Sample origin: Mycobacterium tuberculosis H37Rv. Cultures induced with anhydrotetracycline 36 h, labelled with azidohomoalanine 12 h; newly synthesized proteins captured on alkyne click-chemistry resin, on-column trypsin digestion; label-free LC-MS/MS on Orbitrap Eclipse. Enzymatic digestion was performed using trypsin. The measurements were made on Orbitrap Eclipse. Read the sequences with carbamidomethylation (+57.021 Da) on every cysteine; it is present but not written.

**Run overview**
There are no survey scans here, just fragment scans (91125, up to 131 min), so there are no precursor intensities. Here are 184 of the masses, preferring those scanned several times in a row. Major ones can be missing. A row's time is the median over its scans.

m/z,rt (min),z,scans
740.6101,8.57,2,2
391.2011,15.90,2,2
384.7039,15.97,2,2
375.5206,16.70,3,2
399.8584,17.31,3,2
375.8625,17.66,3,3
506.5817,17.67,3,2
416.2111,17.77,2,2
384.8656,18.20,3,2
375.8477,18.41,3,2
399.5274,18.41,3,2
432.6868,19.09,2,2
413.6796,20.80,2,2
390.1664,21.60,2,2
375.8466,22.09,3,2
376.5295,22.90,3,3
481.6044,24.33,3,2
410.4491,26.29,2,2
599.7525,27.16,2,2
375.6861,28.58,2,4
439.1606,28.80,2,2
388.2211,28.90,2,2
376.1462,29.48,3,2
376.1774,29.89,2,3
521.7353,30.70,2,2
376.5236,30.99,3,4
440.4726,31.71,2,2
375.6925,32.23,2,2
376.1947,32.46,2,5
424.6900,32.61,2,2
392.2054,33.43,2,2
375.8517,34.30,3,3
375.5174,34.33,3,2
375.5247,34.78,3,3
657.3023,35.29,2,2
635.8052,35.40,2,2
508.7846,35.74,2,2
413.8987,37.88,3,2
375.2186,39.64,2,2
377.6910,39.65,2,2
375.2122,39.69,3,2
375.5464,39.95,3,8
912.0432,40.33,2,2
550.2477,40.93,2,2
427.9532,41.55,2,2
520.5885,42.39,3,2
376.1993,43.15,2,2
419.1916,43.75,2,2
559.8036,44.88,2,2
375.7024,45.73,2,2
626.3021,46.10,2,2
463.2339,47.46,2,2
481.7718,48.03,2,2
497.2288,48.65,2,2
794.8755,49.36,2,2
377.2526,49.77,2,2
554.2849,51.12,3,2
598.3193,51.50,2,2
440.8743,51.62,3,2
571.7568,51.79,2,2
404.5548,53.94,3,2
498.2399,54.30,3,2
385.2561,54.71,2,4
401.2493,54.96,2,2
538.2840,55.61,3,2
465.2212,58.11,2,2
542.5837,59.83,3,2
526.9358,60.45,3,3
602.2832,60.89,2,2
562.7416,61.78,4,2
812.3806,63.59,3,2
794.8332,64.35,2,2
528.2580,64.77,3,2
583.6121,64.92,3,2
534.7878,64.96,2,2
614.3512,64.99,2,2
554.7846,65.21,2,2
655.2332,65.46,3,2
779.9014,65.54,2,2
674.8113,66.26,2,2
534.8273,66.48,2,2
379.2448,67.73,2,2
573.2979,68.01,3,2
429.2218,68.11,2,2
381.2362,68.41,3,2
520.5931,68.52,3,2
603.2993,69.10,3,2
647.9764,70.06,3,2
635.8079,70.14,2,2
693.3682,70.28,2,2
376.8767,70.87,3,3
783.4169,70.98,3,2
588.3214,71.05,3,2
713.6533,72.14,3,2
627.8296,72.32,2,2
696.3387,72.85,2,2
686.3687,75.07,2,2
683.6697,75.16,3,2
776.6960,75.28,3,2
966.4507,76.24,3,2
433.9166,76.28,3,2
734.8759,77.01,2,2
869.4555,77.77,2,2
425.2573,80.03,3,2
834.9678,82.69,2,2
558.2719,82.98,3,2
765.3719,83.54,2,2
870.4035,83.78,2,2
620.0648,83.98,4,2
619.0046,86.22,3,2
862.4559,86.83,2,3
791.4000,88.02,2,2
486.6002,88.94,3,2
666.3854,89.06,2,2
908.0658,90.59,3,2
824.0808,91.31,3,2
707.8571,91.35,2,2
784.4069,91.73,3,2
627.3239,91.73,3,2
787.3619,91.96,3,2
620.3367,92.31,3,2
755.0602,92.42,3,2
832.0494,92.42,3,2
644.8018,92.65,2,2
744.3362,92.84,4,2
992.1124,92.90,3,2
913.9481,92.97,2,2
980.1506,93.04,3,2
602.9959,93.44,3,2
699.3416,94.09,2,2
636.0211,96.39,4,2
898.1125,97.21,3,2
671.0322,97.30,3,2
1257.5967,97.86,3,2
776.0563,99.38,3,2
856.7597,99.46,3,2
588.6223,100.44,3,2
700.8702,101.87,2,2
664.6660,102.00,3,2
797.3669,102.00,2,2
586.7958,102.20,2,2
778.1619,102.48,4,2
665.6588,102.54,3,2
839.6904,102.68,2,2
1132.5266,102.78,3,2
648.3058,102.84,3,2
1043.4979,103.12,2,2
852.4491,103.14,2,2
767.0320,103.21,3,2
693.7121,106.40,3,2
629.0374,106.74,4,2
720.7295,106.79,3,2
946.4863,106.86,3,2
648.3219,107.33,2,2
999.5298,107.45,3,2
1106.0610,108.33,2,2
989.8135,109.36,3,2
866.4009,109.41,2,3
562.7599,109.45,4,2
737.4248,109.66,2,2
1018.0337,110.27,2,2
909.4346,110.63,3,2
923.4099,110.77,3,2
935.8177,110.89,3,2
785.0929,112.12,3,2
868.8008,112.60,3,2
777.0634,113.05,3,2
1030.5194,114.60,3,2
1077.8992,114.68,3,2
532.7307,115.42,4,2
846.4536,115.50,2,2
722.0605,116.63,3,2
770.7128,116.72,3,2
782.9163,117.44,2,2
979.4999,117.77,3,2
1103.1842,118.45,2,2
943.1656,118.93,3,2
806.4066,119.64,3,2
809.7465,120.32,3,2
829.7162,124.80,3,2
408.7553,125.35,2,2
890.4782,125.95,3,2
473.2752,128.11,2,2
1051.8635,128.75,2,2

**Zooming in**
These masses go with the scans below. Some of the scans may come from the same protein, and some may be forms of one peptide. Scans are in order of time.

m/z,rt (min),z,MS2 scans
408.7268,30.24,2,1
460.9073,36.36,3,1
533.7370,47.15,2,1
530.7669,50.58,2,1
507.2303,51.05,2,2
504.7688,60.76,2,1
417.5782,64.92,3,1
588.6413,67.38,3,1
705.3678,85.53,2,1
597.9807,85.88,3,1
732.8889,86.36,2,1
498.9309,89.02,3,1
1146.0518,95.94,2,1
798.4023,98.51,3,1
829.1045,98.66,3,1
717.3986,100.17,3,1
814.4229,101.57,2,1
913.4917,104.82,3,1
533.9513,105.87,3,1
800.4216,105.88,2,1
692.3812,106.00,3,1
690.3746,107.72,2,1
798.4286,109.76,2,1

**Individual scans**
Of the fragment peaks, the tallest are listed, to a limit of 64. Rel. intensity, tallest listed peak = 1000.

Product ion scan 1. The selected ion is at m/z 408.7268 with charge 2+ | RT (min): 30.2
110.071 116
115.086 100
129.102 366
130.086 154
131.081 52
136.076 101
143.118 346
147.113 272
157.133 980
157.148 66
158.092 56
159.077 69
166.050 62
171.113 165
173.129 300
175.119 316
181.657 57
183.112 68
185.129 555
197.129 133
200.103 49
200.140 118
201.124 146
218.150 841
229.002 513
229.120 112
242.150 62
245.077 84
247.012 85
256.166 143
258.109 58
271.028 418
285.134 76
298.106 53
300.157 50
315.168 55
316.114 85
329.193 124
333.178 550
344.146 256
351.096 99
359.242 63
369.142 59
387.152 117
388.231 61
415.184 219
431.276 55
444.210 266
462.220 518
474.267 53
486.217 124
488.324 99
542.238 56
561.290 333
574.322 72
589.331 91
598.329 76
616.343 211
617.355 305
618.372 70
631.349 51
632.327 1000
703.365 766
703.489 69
Match: LAAVEDAK (prob. 0.99)
From: ESX-5 secretion system protein EccC5 (eccC5, P9WNA5)
Peaks accounted for: y1 (147.11); y2 (218.15); y3 (333.18); y4 (462.22); y5 (561.29); y6 (632.33); y7 (703.37); b2 (185.13); b3 (256.17); y1-H2O (129.10); y1-NH3 (130.09); y2-H2O (200.14); y2-NH3 (201.12); y3-H2O (315.17); y4-H2O (444.21); a2 (157.13); internal AV-CO (143.12); internal AV (171.11); internal VE (229.12); internal AAV (242.15); internal ED (245.08); internal EDA-H2O (298.11); internal AVE (300.16); internal EDA (316.11); internal VED (344.15); internal AVED (415.18)

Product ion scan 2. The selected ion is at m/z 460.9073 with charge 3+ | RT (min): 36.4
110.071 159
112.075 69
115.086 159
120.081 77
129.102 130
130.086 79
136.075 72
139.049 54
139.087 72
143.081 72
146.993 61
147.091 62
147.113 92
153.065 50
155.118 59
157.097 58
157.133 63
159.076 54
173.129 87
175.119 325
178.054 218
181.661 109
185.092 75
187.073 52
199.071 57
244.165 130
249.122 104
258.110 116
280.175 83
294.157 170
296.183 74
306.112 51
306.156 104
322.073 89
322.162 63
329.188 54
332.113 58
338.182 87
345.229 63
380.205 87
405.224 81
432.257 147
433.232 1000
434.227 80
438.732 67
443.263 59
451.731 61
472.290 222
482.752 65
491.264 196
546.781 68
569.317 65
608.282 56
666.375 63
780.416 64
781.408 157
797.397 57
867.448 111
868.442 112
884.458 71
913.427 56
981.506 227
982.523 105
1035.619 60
Match: no reliable match

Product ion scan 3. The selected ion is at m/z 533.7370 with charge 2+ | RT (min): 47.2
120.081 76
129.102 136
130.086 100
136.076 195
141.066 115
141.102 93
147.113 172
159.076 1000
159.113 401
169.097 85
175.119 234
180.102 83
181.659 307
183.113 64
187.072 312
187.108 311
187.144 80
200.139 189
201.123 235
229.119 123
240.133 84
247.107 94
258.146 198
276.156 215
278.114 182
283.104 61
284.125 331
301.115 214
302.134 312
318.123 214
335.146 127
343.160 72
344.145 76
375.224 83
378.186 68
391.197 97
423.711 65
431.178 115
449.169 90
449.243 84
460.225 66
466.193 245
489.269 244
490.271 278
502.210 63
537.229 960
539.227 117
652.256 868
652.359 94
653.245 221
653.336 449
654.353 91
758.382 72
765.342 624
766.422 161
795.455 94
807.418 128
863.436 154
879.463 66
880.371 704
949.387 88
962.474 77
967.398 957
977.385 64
Match: VSDLDAMCR (prob. 0.99)
From: Conserved protein (Rv1322A, L7N6B1)
Peaks accounted for: y1 (175.12); y2 (335.15); y3 (466.19); y4 (537.23); y5 (652.26); y6 (765.34); y7 (880.37); y8 (967.40); b2 (187.11); b3 (302.13); y2-NH3 (318.12); y3-NH3 (449.17); y8-H2O (949.39); b2-H2O (169.10); b3-H2O (284.13); a2 (159.11); internal DL-CO (201.12); internal DL (229.12); internal DLD (344.15); internal SDLD (431.18)
Probably mixed in: DANLYNVEK, 2+, precursor 533.27. Ions: y1 (147.11); b2 (187.07); y2 (276.16); b3 (301.12); y3 (375.22); y4 (489.27); y7 (879.46)

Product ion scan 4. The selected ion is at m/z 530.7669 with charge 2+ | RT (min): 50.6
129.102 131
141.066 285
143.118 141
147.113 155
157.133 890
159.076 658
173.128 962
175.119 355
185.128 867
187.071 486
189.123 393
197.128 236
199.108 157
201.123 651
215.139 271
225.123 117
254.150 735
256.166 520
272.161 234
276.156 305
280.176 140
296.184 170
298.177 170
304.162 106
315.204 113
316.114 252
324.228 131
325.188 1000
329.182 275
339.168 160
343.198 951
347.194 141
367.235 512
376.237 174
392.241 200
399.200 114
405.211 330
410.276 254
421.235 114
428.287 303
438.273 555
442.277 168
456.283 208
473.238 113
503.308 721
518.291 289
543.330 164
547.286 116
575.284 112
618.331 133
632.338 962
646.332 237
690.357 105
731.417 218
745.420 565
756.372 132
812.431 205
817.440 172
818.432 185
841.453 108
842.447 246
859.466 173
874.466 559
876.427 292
Match: GEEINLTER (prob. 0.99)
From: Antitoxin VapB35 (vapB35, P9WF17)
Peaks accounted for: y1 (175.12); y2 (304.16); y3 (405.21); y4 (518.29); y5 (632.34); y6 (745.42); y7 (874.47); b2 (187.07); b3 (316.11); a2 (159.08); internal NLT (329.18)

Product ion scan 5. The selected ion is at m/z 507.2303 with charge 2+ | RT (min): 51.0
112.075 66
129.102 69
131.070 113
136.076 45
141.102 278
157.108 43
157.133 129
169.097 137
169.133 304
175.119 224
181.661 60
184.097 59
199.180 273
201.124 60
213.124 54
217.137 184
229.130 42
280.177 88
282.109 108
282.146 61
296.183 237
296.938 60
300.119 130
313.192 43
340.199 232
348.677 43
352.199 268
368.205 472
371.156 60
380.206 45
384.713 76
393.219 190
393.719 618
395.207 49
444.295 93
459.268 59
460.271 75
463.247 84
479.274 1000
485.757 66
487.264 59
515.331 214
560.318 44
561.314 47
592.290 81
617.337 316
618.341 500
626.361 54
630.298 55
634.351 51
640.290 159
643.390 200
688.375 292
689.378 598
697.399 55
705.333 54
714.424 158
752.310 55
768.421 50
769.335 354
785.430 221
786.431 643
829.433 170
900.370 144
Match: LMENMGYR (prob. 0.90)
From: ESX-5 secretion system protein EccC5 (eccC5, P9WNA5)
Peaks accounted for: y1 (175.12); y3 (395.21); y5 (640.29); y6 (769.34); y7 (900.37); y1-H2O (157.11); y6-NH3 (752.31); a2 (217.14); immonium Y (136.08)
Probably mixed in: LIPAGTGINR, 2+, precursor 506.30. Ions: y4 (459.27); y5 (560.32); y6 (617.34); y7 (688.38); y8 (785.43)

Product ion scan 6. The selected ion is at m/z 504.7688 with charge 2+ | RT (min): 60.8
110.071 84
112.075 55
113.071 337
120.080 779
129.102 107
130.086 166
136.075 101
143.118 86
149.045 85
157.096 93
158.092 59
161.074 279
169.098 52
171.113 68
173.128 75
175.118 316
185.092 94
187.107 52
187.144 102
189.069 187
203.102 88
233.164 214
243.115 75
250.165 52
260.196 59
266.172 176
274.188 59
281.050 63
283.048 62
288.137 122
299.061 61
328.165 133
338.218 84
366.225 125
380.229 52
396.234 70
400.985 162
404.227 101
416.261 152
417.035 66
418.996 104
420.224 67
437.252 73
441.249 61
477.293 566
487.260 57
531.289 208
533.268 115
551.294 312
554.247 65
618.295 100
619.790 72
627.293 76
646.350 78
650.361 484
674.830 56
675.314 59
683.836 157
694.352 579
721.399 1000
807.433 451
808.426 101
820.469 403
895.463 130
Match: GMVAVNYVR (prob. 0.99)
From: ESX-5 secretion system protein EccC5 (eccC5, P9WNA5)
Peaks accounted for: y1 (175.12); y2 (274.19); y3 (437.25); y4 (551.29); y5 (650.36); y6 (721.40); y7 (820.47); b2 (189.07); b3 (288.14); y1-NH3 (158.09); y3-NH3 (420.22); a2 (161.07); immonium Y (136.08)

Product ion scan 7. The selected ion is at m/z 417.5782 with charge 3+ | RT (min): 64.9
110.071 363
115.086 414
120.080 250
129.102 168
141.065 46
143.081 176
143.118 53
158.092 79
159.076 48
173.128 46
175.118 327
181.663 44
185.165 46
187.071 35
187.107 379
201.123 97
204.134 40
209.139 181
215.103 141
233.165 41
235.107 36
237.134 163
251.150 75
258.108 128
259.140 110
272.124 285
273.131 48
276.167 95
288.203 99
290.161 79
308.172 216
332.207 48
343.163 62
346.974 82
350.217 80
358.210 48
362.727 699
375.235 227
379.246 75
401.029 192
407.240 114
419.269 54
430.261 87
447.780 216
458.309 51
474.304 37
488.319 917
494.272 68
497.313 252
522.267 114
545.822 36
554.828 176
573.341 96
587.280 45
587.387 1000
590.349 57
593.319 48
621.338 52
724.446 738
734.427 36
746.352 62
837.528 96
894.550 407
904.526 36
Match: AADVGLHVIVTR (prob. 0.99)
From: ESX-5 secretion system protein EccC5 (eccC5, P9WNA5)
Peaks accounted for: y1 (175.12); y2 (276.17); y3 (375.24); y4 (488.32); y5 (587.39); y6 (724.45); y6 2+ (362.73); y7 (837.53); y7 2+ (419.27); y8 (894.55); y8 2+ (447.78); y9 2+ (497.31); y10 2+ (554.83); y11 2+ (590.35); b2 (143.08); b3 (258.11); y1-NH3 (158.09); y2-NH3 (259.14); y3-NH3 (358.21); y10-H2O 2+ (545.82); a2 (115.09); internal AD-CO (159.08); internal VT-CO (173.13); internal AD (187.07); internal DV-CO (187.11); internal VT (201.12); internal HV-CO (209.14); internal DV (215.10); internal HV (237.13); internal LH (251.15); internal DVG (272.12); internal GLH (308.17); internal ADVG (343.16); internal LHV (350.22); internal VGLH (407.24); immonium H (110.07)

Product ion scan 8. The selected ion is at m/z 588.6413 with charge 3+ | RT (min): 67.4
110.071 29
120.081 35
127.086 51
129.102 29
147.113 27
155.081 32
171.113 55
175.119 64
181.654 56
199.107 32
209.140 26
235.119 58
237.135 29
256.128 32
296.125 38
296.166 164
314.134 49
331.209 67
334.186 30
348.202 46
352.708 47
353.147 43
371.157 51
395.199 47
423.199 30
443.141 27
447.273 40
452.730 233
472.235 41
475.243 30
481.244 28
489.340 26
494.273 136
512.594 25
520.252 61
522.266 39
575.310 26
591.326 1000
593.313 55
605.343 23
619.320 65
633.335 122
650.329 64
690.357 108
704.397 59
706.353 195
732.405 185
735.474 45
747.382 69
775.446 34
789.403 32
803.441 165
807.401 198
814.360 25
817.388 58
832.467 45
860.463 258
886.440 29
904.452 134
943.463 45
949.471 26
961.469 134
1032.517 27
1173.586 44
Match: IPHVGEVAGPTDPYGVR (prob. 0.99)
From: ESX-5 secretion system protein EccC5 (eccC5, P9WNA5)
Peaks accounted for: y1 (175.12); y3 (331.21); y4 (494.27); y5 (591.33); y5 2+ (296.17); y6 (706.35); y7 (807.40); y8 (904.45); y8 2+ (452.73); y9 (961.47); y9 2+ (481.24); y10 (1032.52); b3 (348.20); b4 (447.27); b6 (633.34); b7 (732.41); b8 (803.44); b9 (860.46); b12 (1173.59); y7-H2O 2+ (395.20); y8-H2O (886.44); y9-H2O (943.46); y9-H2O 2+ (472.24); a6 (605.34); a8 (775.45); a9 (832.47); internal GP-CO (127.09); internal GP (155.08); internal VA (171.11); internal PT (199.11); internal HV-CO (209.14); internal PH (235.12); internal HV (237.14); internal GPT (256.13); internal PTD-H2O (296.13); internal PTD (314.13); internal PHV (334.19); internal GPTD (371.16); internal HVGE (423.20); internal PHVGE (520.25); internal PHVGEV (619.32); immonium H (110.07)

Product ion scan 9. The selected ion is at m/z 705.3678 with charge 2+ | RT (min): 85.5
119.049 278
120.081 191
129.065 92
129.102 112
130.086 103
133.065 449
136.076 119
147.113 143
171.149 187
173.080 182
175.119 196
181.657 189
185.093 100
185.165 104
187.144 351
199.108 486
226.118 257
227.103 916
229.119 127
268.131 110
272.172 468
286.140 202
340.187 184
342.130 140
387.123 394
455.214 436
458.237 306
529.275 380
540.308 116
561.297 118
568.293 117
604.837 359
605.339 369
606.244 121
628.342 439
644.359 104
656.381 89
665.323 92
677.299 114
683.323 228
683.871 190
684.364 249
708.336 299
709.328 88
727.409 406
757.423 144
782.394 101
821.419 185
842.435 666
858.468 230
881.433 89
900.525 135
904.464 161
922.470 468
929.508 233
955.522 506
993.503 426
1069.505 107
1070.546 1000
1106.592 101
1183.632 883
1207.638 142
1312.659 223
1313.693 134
Match: TTTLATIM(ox)SEIGR (prob. 0.90)
From: ESX-5 secretion system protein EccC5 (eccC5, P9WNA5)
Peaks accounted for: y1 (175.12); y5 (561.30); y6 (708.34); y7 (821.42); y8 (922.47); y9 (993.50); y10 (1106.59); y11 (1207.64); y7-CH4SO (757.42); y8-CH4SO (858.47); y8-H2O (904.46); y9-CH4SO (929.51); b2-H2O (185.09); b3-H2O (286.14)

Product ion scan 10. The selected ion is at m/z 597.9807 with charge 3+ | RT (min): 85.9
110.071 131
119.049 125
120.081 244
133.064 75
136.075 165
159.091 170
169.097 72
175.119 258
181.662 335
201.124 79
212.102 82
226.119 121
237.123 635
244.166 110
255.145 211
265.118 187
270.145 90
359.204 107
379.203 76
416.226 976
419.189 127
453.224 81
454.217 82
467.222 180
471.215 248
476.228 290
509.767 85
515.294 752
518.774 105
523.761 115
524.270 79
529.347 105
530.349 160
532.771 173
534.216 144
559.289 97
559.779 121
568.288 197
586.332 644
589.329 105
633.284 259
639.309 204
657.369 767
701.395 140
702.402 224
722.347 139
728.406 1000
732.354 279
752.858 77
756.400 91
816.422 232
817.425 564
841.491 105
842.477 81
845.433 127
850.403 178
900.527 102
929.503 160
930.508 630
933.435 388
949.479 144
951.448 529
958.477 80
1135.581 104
Match: WFHPAPNTLAAAVGSPR (prob. 0.99)
From: ESX-5 secretion system protein EccC5 (eccC5, P9WNA5)
Peaks accounted for: y1 (175.12); y3 (359.20); y4 (416.23); y5 (515.29); y6 (586.33); y7 (657.37); y8 (728.41); y9 (841.49); b3 (471.22); b5 (639.31); b7 (850.40); b8 (951.45); b8 2+ (476.23); b9 2+ (532.77); b10 (1135.58); b10 2+ (568.29); y2-NH3 (255.15); b8-H2O (933.44); b8-H2O 2+ (467.22); b9-H2O 2+ (523.76); b10-H2O 2+ (559.29); b10-NH3 2+ (559.78); internal PA (169.10); internal PN (212.10); internal FHPA (453.22); immonium H (110.07); immonium F (120.08); immonium W (159.09)

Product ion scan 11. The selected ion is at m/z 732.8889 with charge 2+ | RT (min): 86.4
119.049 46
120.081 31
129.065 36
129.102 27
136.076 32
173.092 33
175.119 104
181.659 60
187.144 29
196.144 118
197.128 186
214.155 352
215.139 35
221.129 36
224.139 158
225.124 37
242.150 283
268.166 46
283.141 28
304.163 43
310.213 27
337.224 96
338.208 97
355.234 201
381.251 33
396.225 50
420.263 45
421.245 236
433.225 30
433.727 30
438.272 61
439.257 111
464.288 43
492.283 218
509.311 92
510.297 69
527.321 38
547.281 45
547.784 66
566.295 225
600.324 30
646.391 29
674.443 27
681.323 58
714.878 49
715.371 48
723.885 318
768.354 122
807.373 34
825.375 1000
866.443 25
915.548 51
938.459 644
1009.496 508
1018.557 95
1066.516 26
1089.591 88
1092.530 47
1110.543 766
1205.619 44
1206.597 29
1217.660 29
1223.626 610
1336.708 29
Match: QLLTALGSDYVER (prob. 0.99)
From: ESX-5 secretion system protein EccC5 (eccC5, P9WNA5)
Peaks accounted for: y1 (175.12); y2 (304.16); y4 (566.30); y5 (681.32); y6 (768.35); y7 (825.38); y8 (938.46); y9 (1009.50); y10 (1110.54); y11 (1223.63); y12 (1336.71); b2 (242.15); b3 (355.23); b5 (527.32); y10-H2O (1092.53); y11-H2O (1205.62); y11-NH3 (1206.60); b2-H2O (224.14); b2-NH3 (225.12); b3-H2O (337.22); b3-NH3 (338.21); b4-H2O (438.27); b4-NH3 (439.26); b5-H2O (509.31); b5-NH3 (510.30); a2 (214.16); prec-H2O 2+ (723.89); internal TA (173.09); internal LT-CO (187.14); internal LT-H2O (197.13); internal LT (215.14); immonium Y (136.08)

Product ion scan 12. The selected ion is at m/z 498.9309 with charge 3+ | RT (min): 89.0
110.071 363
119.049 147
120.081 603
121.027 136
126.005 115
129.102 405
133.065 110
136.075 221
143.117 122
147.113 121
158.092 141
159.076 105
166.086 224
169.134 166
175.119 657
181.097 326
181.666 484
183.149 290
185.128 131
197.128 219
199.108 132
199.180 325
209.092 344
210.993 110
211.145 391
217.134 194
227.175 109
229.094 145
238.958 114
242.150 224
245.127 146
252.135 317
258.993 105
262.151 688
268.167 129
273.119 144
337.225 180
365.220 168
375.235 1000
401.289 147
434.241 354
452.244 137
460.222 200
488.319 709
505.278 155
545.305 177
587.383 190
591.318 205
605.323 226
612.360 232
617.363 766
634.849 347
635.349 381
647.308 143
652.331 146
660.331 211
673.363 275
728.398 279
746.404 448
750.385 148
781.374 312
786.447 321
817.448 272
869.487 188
Match: EPPPGLSAEELLSR (prob. 0.99)
From: ESX-5 secretion system protein EccC5 (eccC5, P9WNA5)
Peaks accounted for: y1 (175.12); y2 (262.15); y3 (375.24); y4 (488.32); y5 (617.36); y6 (746.40); y7 (817.45); y12 2+ (634.85); b6 (591.32); y1-NH3 (158.09); y2-NH3 (245.13); y6-H2O (728.40); b2-H2O (209.09); b5-H2O (460.22); b7-H2O (660.33); a2 (199.11); internal PPG (252.14); internal PGL (268.17); internal PPGL (365.22); y12 2+ 13C (635.35)

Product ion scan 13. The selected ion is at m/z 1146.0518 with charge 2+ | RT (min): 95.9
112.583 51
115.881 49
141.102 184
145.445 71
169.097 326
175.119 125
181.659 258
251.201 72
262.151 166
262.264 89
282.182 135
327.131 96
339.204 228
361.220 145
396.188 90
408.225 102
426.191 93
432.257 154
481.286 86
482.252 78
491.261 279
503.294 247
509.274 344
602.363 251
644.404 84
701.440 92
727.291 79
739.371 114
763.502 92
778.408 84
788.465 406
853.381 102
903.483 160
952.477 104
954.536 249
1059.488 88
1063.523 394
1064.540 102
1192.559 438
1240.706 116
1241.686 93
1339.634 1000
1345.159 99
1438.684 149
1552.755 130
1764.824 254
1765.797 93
Match: PALGSTPDNVFECDSVVAAVSR (prob. 0.99)
From: ESX-5 secretion system protein EccC5 (eccC5, P9WNA5)
Peaks accounted for: y1 (175.12); y2 (262.15); y3 (361.22); y4 (432.26); y5 (503.29); y6 (602.36); y8 (788.47); y9 (903.48); y10 (1063.52); y11 (1192.56); y12 (1339.63); y14 (1552.76); y16 (1764.82); b2 (169.10); b3 (282.18); b4 (339.20); b8 (739.37); b10 (952.48); b5-H2O (408.23); b6-H2O (509.27); a2 (141.10); internal PDN (327.13)

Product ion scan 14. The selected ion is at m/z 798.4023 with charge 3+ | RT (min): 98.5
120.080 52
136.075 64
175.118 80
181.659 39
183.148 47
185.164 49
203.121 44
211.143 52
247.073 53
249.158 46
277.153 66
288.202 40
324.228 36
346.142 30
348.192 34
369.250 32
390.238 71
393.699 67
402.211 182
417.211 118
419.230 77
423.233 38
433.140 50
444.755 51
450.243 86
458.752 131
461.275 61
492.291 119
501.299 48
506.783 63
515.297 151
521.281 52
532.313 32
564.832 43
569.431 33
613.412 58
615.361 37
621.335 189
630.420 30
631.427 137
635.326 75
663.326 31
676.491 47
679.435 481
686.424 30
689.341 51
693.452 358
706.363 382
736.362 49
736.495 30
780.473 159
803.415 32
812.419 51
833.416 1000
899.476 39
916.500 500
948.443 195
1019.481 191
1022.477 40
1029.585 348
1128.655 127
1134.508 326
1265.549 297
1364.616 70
Match: ALHQANAPLLVMDADPDEGFIR (prob. 0.99)
From: ESX-5 secretion system protein EccC5 (eccC5, P9WNA5)
Peaks accounted for: y1 (175.12); y2 (288.20); y4 (492.29); y5 (621.34); y6 (736.36); y7 (833.42); y7 2+ (417.21); y8 (948.44); y9 (1019.48); y10 (1134.51); y11 (1265.55); y12 (1364.62); b4 (450.24); b5 (521.28); b6 (635.33); b7 (706.36); b8 (803.42); b8 2+ (402.21); b9 (916.50); b9 2+ (458.75); b10 (1029.59); b10 2+ (515.30); b11 (1128.66); b11 2+ (564.83); b7-NH3 (689.34); b8-NH3 2+ (393.70); b9-NH3 (899.48); b10-NH3 2+ (506.78); internal PL-CO (183.15); internal PL (211.14); internal MD (247.07); internal PLL (324.23); internal VMD (346.14); internal MDAD (433.14); immonium F (120.08)

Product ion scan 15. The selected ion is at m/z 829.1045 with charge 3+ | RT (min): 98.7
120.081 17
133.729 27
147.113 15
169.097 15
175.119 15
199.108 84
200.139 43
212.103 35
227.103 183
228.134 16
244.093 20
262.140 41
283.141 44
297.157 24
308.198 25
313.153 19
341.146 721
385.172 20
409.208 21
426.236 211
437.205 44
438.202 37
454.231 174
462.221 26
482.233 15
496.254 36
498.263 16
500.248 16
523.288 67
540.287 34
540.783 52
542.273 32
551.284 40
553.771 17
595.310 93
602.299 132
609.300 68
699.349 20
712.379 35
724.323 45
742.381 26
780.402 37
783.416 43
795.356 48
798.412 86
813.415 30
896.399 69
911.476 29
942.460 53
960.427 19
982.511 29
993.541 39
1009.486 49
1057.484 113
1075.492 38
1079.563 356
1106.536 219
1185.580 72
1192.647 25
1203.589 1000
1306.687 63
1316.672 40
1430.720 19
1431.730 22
Match: TAGAAQAAGVPNAVNLPAQAGLGYFR (prob. 0.99)
From: ESX-5 secretion system protein EccC5 (eccC5, P9WNA5)
Peaks accounted for: y1 (175.12); y4 (542.27); y6 (712.38); y7 (783.42); y8 (911.48); y9 (982.51); y10 (1079.56); y10 2+ (540.29); y11 (1192.65); y12 (1306.69); y20 2+ (993.54); b6 (500.25); b9 (699.35); b10 (798.41); b3-H2O (212.10); b4-H2O (283.14); b6-H2O (482.23); b10-H2O (780.40); immonium F (120.08)

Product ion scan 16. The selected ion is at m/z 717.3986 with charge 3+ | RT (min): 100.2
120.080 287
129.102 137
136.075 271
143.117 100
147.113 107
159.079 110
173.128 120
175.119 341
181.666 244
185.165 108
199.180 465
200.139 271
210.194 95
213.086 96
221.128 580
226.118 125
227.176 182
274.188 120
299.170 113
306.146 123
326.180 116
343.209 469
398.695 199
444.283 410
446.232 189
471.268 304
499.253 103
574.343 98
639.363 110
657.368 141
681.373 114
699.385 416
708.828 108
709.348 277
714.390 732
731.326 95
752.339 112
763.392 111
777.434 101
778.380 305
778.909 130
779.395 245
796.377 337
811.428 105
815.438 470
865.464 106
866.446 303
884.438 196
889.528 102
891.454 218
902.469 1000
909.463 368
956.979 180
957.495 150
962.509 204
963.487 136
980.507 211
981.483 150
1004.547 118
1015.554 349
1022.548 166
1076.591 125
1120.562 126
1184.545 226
Match: IIPASAGPLDSLISTGSVQPAR (prob. 0.90)
From: Antitoxin VapB35 (vapB35, P9WF17)
Peaks accounted for: y1 (175.12); y3 (343.21); y4 (471.27); y6 (657.37); y7 (714.39); y8 (815.44); y9 (902.47); y10 (1015.55); y20 2+ (962.51); b2 (227.18); b11 (1022.55); y3-NH3 (326.18); y6-H2O (639.36); b11-H2O (1004.55); a2 (199.18); internal AGP (226.12)

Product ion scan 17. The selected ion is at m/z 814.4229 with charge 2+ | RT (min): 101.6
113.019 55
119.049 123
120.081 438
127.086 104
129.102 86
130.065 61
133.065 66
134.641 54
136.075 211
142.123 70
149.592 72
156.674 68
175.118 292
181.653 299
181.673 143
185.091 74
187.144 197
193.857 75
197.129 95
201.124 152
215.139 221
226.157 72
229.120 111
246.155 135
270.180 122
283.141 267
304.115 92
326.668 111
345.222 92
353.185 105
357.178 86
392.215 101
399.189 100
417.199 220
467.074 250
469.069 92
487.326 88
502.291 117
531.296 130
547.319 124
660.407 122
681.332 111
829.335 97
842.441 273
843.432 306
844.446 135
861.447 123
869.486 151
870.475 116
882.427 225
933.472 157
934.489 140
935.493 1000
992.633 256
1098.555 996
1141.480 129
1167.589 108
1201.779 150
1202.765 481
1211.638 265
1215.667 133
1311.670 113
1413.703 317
Match: LTSDLYGW(diox)LTTVAR (prob. 0.90)
From: Conserved protein (Rv3369, O50398)
Peaks accounted for: y1 (175.12); y2 (246.16); y3 (345.22); y5 (547.32); y6 (660.41); y8 (935.49); y9 (1098.56); y10 (1211.64); y12 (1413.70); b2 (215.14); b4 (417.20); y7-NH3 (861.45); b2-H2O (197.13); b4-H2O (399.19); a2 (187.14); internal TV (201.12); internal DL (229.12); internal TSD (304.12); immonium Y (136.08)

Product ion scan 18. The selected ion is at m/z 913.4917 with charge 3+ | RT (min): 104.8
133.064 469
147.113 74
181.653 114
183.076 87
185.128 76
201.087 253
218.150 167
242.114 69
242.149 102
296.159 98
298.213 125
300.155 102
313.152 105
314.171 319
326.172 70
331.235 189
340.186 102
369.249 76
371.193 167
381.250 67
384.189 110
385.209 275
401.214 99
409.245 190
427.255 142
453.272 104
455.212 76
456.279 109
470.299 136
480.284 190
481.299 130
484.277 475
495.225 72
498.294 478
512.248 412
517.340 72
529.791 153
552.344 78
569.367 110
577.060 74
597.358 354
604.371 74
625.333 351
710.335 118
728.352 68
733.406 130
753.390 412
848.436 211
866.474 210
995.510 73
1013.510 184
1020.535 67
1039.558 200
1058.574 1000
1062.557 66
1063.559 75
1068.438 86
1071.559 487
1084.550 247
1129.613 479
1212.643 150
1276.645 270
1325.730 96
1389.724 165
Match: EALLAVPGSAAQIQLM(ox)APLDESSVIAK (prob. 0.99)
From: Conserved protein (Rv1322A, L7N6B1)
Peaks accounted for: y1 (147.11); y2 (218.15); y3 (331.24); y5 (517.34); y6 (604.37); y7 (733.41); y8 (848.44); y10 (1058.57); y10 2+ (529.79); y11 (1129.61); y12 (1276.65); y13 (1389.72); y21 2+ (1071.56); b2 (201.09); b3 (314.17); b4 (427.26); b5 (498.29); b6 (597.36); y12-CH4SO (1212.64); y13-CH4SO (1325.73); y21-CH4SO 2+ (1039.56); y21-H2O 2+ (1062.56); b2-H2O (183.08); b3-H2O (296.16); b4-H2O (409.25); b5-H2O (480.28); a5 (470.30); a6 (569.37); internal AL (185.13); internal PGS (242.11); internal QI (242.15); internal ALL (298.21); internal PGSA (313.15); internal PLD (326.17); internal ALLA (369.25); internal LAVP (381.25); internal PGSAA (384.19); internal PLDE (455.21); internal PGSAAQ (512.25)

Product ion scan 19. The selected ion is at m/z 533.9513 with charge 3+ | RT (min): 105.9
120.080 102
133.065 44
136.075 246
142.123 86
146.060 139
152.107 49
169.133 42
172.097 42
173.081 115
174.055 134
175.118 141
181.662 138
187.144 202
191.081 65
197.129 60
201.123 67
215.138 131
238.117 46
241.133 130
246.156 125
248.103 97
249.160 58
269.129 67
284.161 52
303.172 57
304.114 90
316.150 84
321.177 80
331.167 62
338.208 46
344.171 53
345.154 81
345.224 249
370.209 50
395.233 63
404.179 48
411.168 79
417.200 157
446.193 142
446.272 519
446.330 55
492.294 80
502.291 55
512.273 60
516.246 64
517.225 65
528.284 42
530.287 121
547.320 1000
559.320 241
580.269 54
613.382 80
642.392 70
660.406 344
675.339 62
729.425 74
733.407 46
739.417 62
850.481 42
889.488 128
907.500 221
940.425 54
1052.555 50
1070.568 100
Relative to scan 17, the neutral mass is about 28.00 Da lighter. The peaks in common include that scan's b2, b4, y1, y2, y3, y5 and y6. Moved by the same mass: scan 17's y8 to 907.50, y9 to 1070.57.
Match: LTSDLYGW(kyn)LTTVAR (prob. 0.90)
From: Conserved protein (Rv3369, O50398)
Peaks accounted for: y1 (175.12); y2 (246.16); y3 (345.22); y4 (446.27); y5 (547.32); y6 (660.41); y7 (850.48); y8 (907.50); y9 (1070.57); b2 (215.14); b4 (417.20); b5 (530.29); b8 (940.43); y6-H2O (642.39); y8-H2O (889.49); y9-H2O (1052.56); b2-H2O (197.13); b3-H2O (284.16); b5-H2O (512.27); b6-H2O (675.34); a2 (187.14); a5 (502.29); prec-NH3 3+ (528.28); internal TV (201.12); internal GW(kyn) (248.10); internal TSD (304.11); internal SDL (316.15); internal YGW(kyn) (411.17); immonium Y (136.08)

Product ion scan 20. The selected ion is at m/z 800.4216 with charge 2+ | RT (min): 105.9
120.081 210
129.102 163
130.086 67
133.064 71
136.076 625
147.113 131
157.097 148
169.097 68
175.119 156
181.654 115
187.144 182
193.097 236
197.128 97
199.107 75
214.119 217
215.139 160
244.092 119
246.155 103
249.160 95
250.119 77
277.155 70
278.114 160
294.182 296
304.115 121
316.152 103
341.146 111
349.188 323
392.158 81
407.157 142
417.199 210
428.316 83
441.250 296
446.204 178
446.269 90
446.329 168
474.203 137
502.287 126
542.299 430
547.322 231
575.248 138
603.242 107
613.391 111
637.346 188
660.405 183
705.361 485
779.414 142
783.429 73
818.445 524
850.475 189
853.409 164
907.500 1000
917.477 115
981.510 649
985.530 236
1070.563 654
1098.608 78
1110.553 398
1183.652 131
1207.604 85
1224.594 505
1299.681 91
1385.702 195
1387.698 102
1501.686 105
Same neutral mass as scan 19, in a different charge state and at about the same time. Shared peaks include scan 19's y1, y2, y4, y5, y6, y7, y8 and y9.
Match: LTSDLYGW(kyn)LTTVAR (prob. 0.90)
From: Conserved protein (Rv3369, O50398)
Peaks accounted for: y1 (175.12); y2 (246.16); y4 (446.27); y5 (547.32); y6 (660.41); y7 (850.48); y8 (907.50); y9 (1070.56); y10 (1183.65); y12 (1385.70); b2 (215.14); b4 (417.20); b2-H2O (197.13); a2 (187.14); internal TSD (304.12); internal SDL (316.15); immonium Y (136.08)

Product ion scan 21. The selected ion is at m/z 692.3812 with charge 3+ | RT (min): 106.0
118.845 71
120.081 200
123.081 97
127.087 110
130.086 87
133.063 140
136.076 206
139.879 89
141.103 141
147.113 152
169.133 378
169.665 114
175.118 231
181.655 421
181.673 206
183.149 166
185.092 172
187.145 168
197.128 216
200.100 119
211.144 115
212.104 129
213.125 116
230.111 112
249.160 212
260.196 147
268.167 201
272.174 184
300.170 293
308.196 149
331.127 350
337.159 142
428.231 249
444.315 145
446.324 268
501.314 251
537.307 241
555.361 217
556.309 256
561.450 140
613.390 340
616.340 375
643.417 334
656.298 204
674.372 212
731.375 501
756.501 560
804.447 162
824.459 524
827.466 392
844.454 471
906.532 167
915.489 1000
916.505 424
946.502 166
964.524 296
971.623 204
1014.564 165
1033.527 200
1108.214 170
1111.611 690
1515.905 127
Match: LWQPPLTQPVAIDDLVNR (prob. 0.99)
From: ESX-5 secretion system protein EccC5 (eccC5, P9WNA5)
Peaks accounted for: y1 (175.12); y4 (501.31); y5 (616.34); y6 (731.38); y7 (844.45); y8 (915.49); y9 (1014.56); y10 (1111.61); y10 2+ (556.31); y15 2+ (824.46); b2 (300.17); b3 (428.23); b8 (964.52); b8-H2O (946.50); a2 (272.17); internal PVA (268.17); internal PPL (308.20); internal PPLTQ (537.31)

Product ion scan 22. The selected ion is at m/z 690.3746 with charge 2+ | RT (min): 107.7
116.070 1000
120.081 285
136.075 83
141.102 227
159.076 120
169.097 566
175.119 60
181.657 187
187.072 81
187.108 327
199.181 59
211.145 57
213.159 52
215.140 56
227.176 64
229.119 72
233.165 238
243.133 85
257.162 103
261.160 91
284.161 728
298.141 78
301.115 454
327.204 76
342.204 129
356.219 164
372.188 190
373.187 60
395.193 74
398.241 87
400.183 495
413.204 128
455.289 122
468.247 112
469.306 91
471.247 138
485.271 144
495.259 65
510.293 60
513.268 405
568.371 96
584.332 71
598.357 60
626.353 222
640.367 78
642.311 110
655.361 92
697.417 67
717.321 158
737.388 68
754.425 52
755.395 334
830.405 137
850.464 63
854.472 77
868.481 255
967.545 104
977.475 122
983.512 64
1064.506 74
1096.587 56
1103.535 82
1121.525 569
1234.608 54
Match: DAGGVLIELVEPAP (prob. 0.99)
From: Conserved protein (Rv1322A, L7N6B1)
Peaks accounted for: y1 (116.07); y2 (187.11); y3 (284.16); y4 (413.20); b2 (187.07); b4 (301.12); b5 (400.18); b6 (513.27); b7 (626.35); b8 (755.40); b9 (868.48); b10 (967.55); b11 (1096.59); y2-H2O (169.10); y4-H2O (395.19); b6-H2O (495.26); b8-H2O (737.39); b9-H2O (850.46); a2 (159.08); a5 (372.19); a6 (485.27); a7 (598.36); internal LI-CO (199.18); internal VL (213.16); internal IE-CO (215.14); internal LI (227.18); internal VE (229.12); internal IE (243.13); internal EPA (298.14); internal GGVL (327.20); internal ELV (342.20); internal LIE (356.22); internal VLIE (455.29); internal LIEL (469.31); internal ELVE (471.25)

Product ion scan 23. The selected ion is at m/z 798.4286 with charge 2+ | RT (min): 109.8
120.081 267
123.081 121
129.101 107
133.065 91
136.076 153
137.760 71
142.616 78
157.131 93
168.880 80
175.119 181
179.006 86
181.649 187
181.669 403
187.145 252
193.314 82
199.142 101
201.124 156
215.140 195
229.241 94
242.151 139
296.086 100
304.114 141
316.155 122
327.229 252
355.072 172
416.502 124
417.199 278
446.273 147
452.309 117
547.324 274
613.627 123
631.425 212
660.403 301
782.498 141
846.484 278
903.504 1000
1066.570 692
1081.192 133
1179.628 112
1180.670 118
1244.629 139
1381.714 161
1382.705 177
Compared with scan 20, the neutral mass is about 3.99 Da lighter. Shared peaks include scan 20's b2, b4, y1, y4, y5 and y6. Moved by the same mass: scan 20's y7 to 846.48, y8 to 903.50, y9 to 1066.57, y12 to 1381.71.
Match: LTSDLYGWLTTVAR (prob. 0.99)
From: Conserved protein (Rv3369, O50398)
Peaks accounted for: y1 (175.12); y4 (446.27); y5 (547.32); y6 (660.40); y7 (846.48); y8 (903.50); y9 (1066.57); y12 (1381.71); b2 (215.14); b4 (417.20); a2 (187.15); internal TV (201.12); internal TSD (304.11); immonium Y (136.08); y12 13C (1382.71)

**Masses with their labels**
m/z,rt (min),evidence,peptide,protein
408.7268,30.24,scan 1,LAAVEDAK,eccC5
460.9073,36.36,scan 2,not assigned,-
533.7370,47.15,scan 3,VSDLDAMCR,Conserved protein (L7N6B1)
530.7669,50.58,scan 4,GEEINLTER,vapB35
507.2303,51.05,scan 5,LMENMGYR,eccC5
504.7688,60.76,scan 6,GMVAVNYVR,eccC5
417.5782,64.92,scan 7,AADVGLHVIVTR,eccC5
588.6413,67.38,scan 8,IPHVGEVAGPTDPYGVR,eccC5
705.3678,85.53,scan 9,TTTLATIM(ox)SEIGR,eccC5
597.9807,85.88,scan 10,WFHPAPNTLAAAVGSPR,eccC5
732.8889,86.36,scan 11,QLLTALGSDYVER,eccC5
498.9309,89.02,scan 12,EPPPGLSAEELLSR,eccC5
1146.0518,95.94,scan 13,PALGSTPDNVFECDSVVAAVSR,eccC5
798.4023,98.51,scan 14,ALHQANAPLLVMDADPDEGFIR,eccC5
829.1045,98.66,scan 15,TAGAAQAAGVPNAVNLPAQAGLGYFR,eccC5
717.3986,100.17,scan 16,IIPASAGPLDSLISTGSVQPAR,vapB35
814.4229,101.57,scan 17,LTSDLYGW(diox)LTTVAR,Conserved protein (O50398)
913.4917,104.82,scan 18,EALLAVPGSAAQIQLM(ox)APLDESSVIAK,Conserved protein (L7N6B1)
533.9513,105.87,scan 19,LTSDLYGW(kyn)LTTVAR,Conserved protein (O50398)
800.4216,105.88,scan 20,LTSDLYGW(kyn)LTTVAR,Conserved protein (O50398)
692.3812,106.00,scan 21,LWQPPLTQPVAIDDLVNR,eccC5
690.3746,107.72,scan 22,DAGGVLIELVEPAP,Conserved protein (L7N6B1)
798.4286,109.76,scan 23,LTSDLYGWLTTVAR,Conserved protein (O50398)

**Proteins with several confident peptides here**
- Scans 1, 5, 6, 7, 8, 9, 10, 11, 12, 13, 14, 15 and 21: 13 peptides of ESX-5 secretion system protein EccC5 (eccC5, P9WNA5). These scans cover residues 131-147, 659-666, 673-698, 810-827, 920-936, 1045-1052, 1069-1077, 1093-1114, 1185-1197, 1226-1238, 1261-1274, 1310-1321 and 1337-1358 of its 1391 residues.
- Scans 3, 18 and 22: 3 peptides of Conserved protein (Rv1322A, L7N6B1). These scans cover residues 59-85, 101-109 and 139-152 of its 152 residues.
- Scans 4 and 16: 2 peptides of Antitoxin VapB35 (vapB35, P9WF17). These scans cover residues 23-31 and 38-59 of its 90 residues.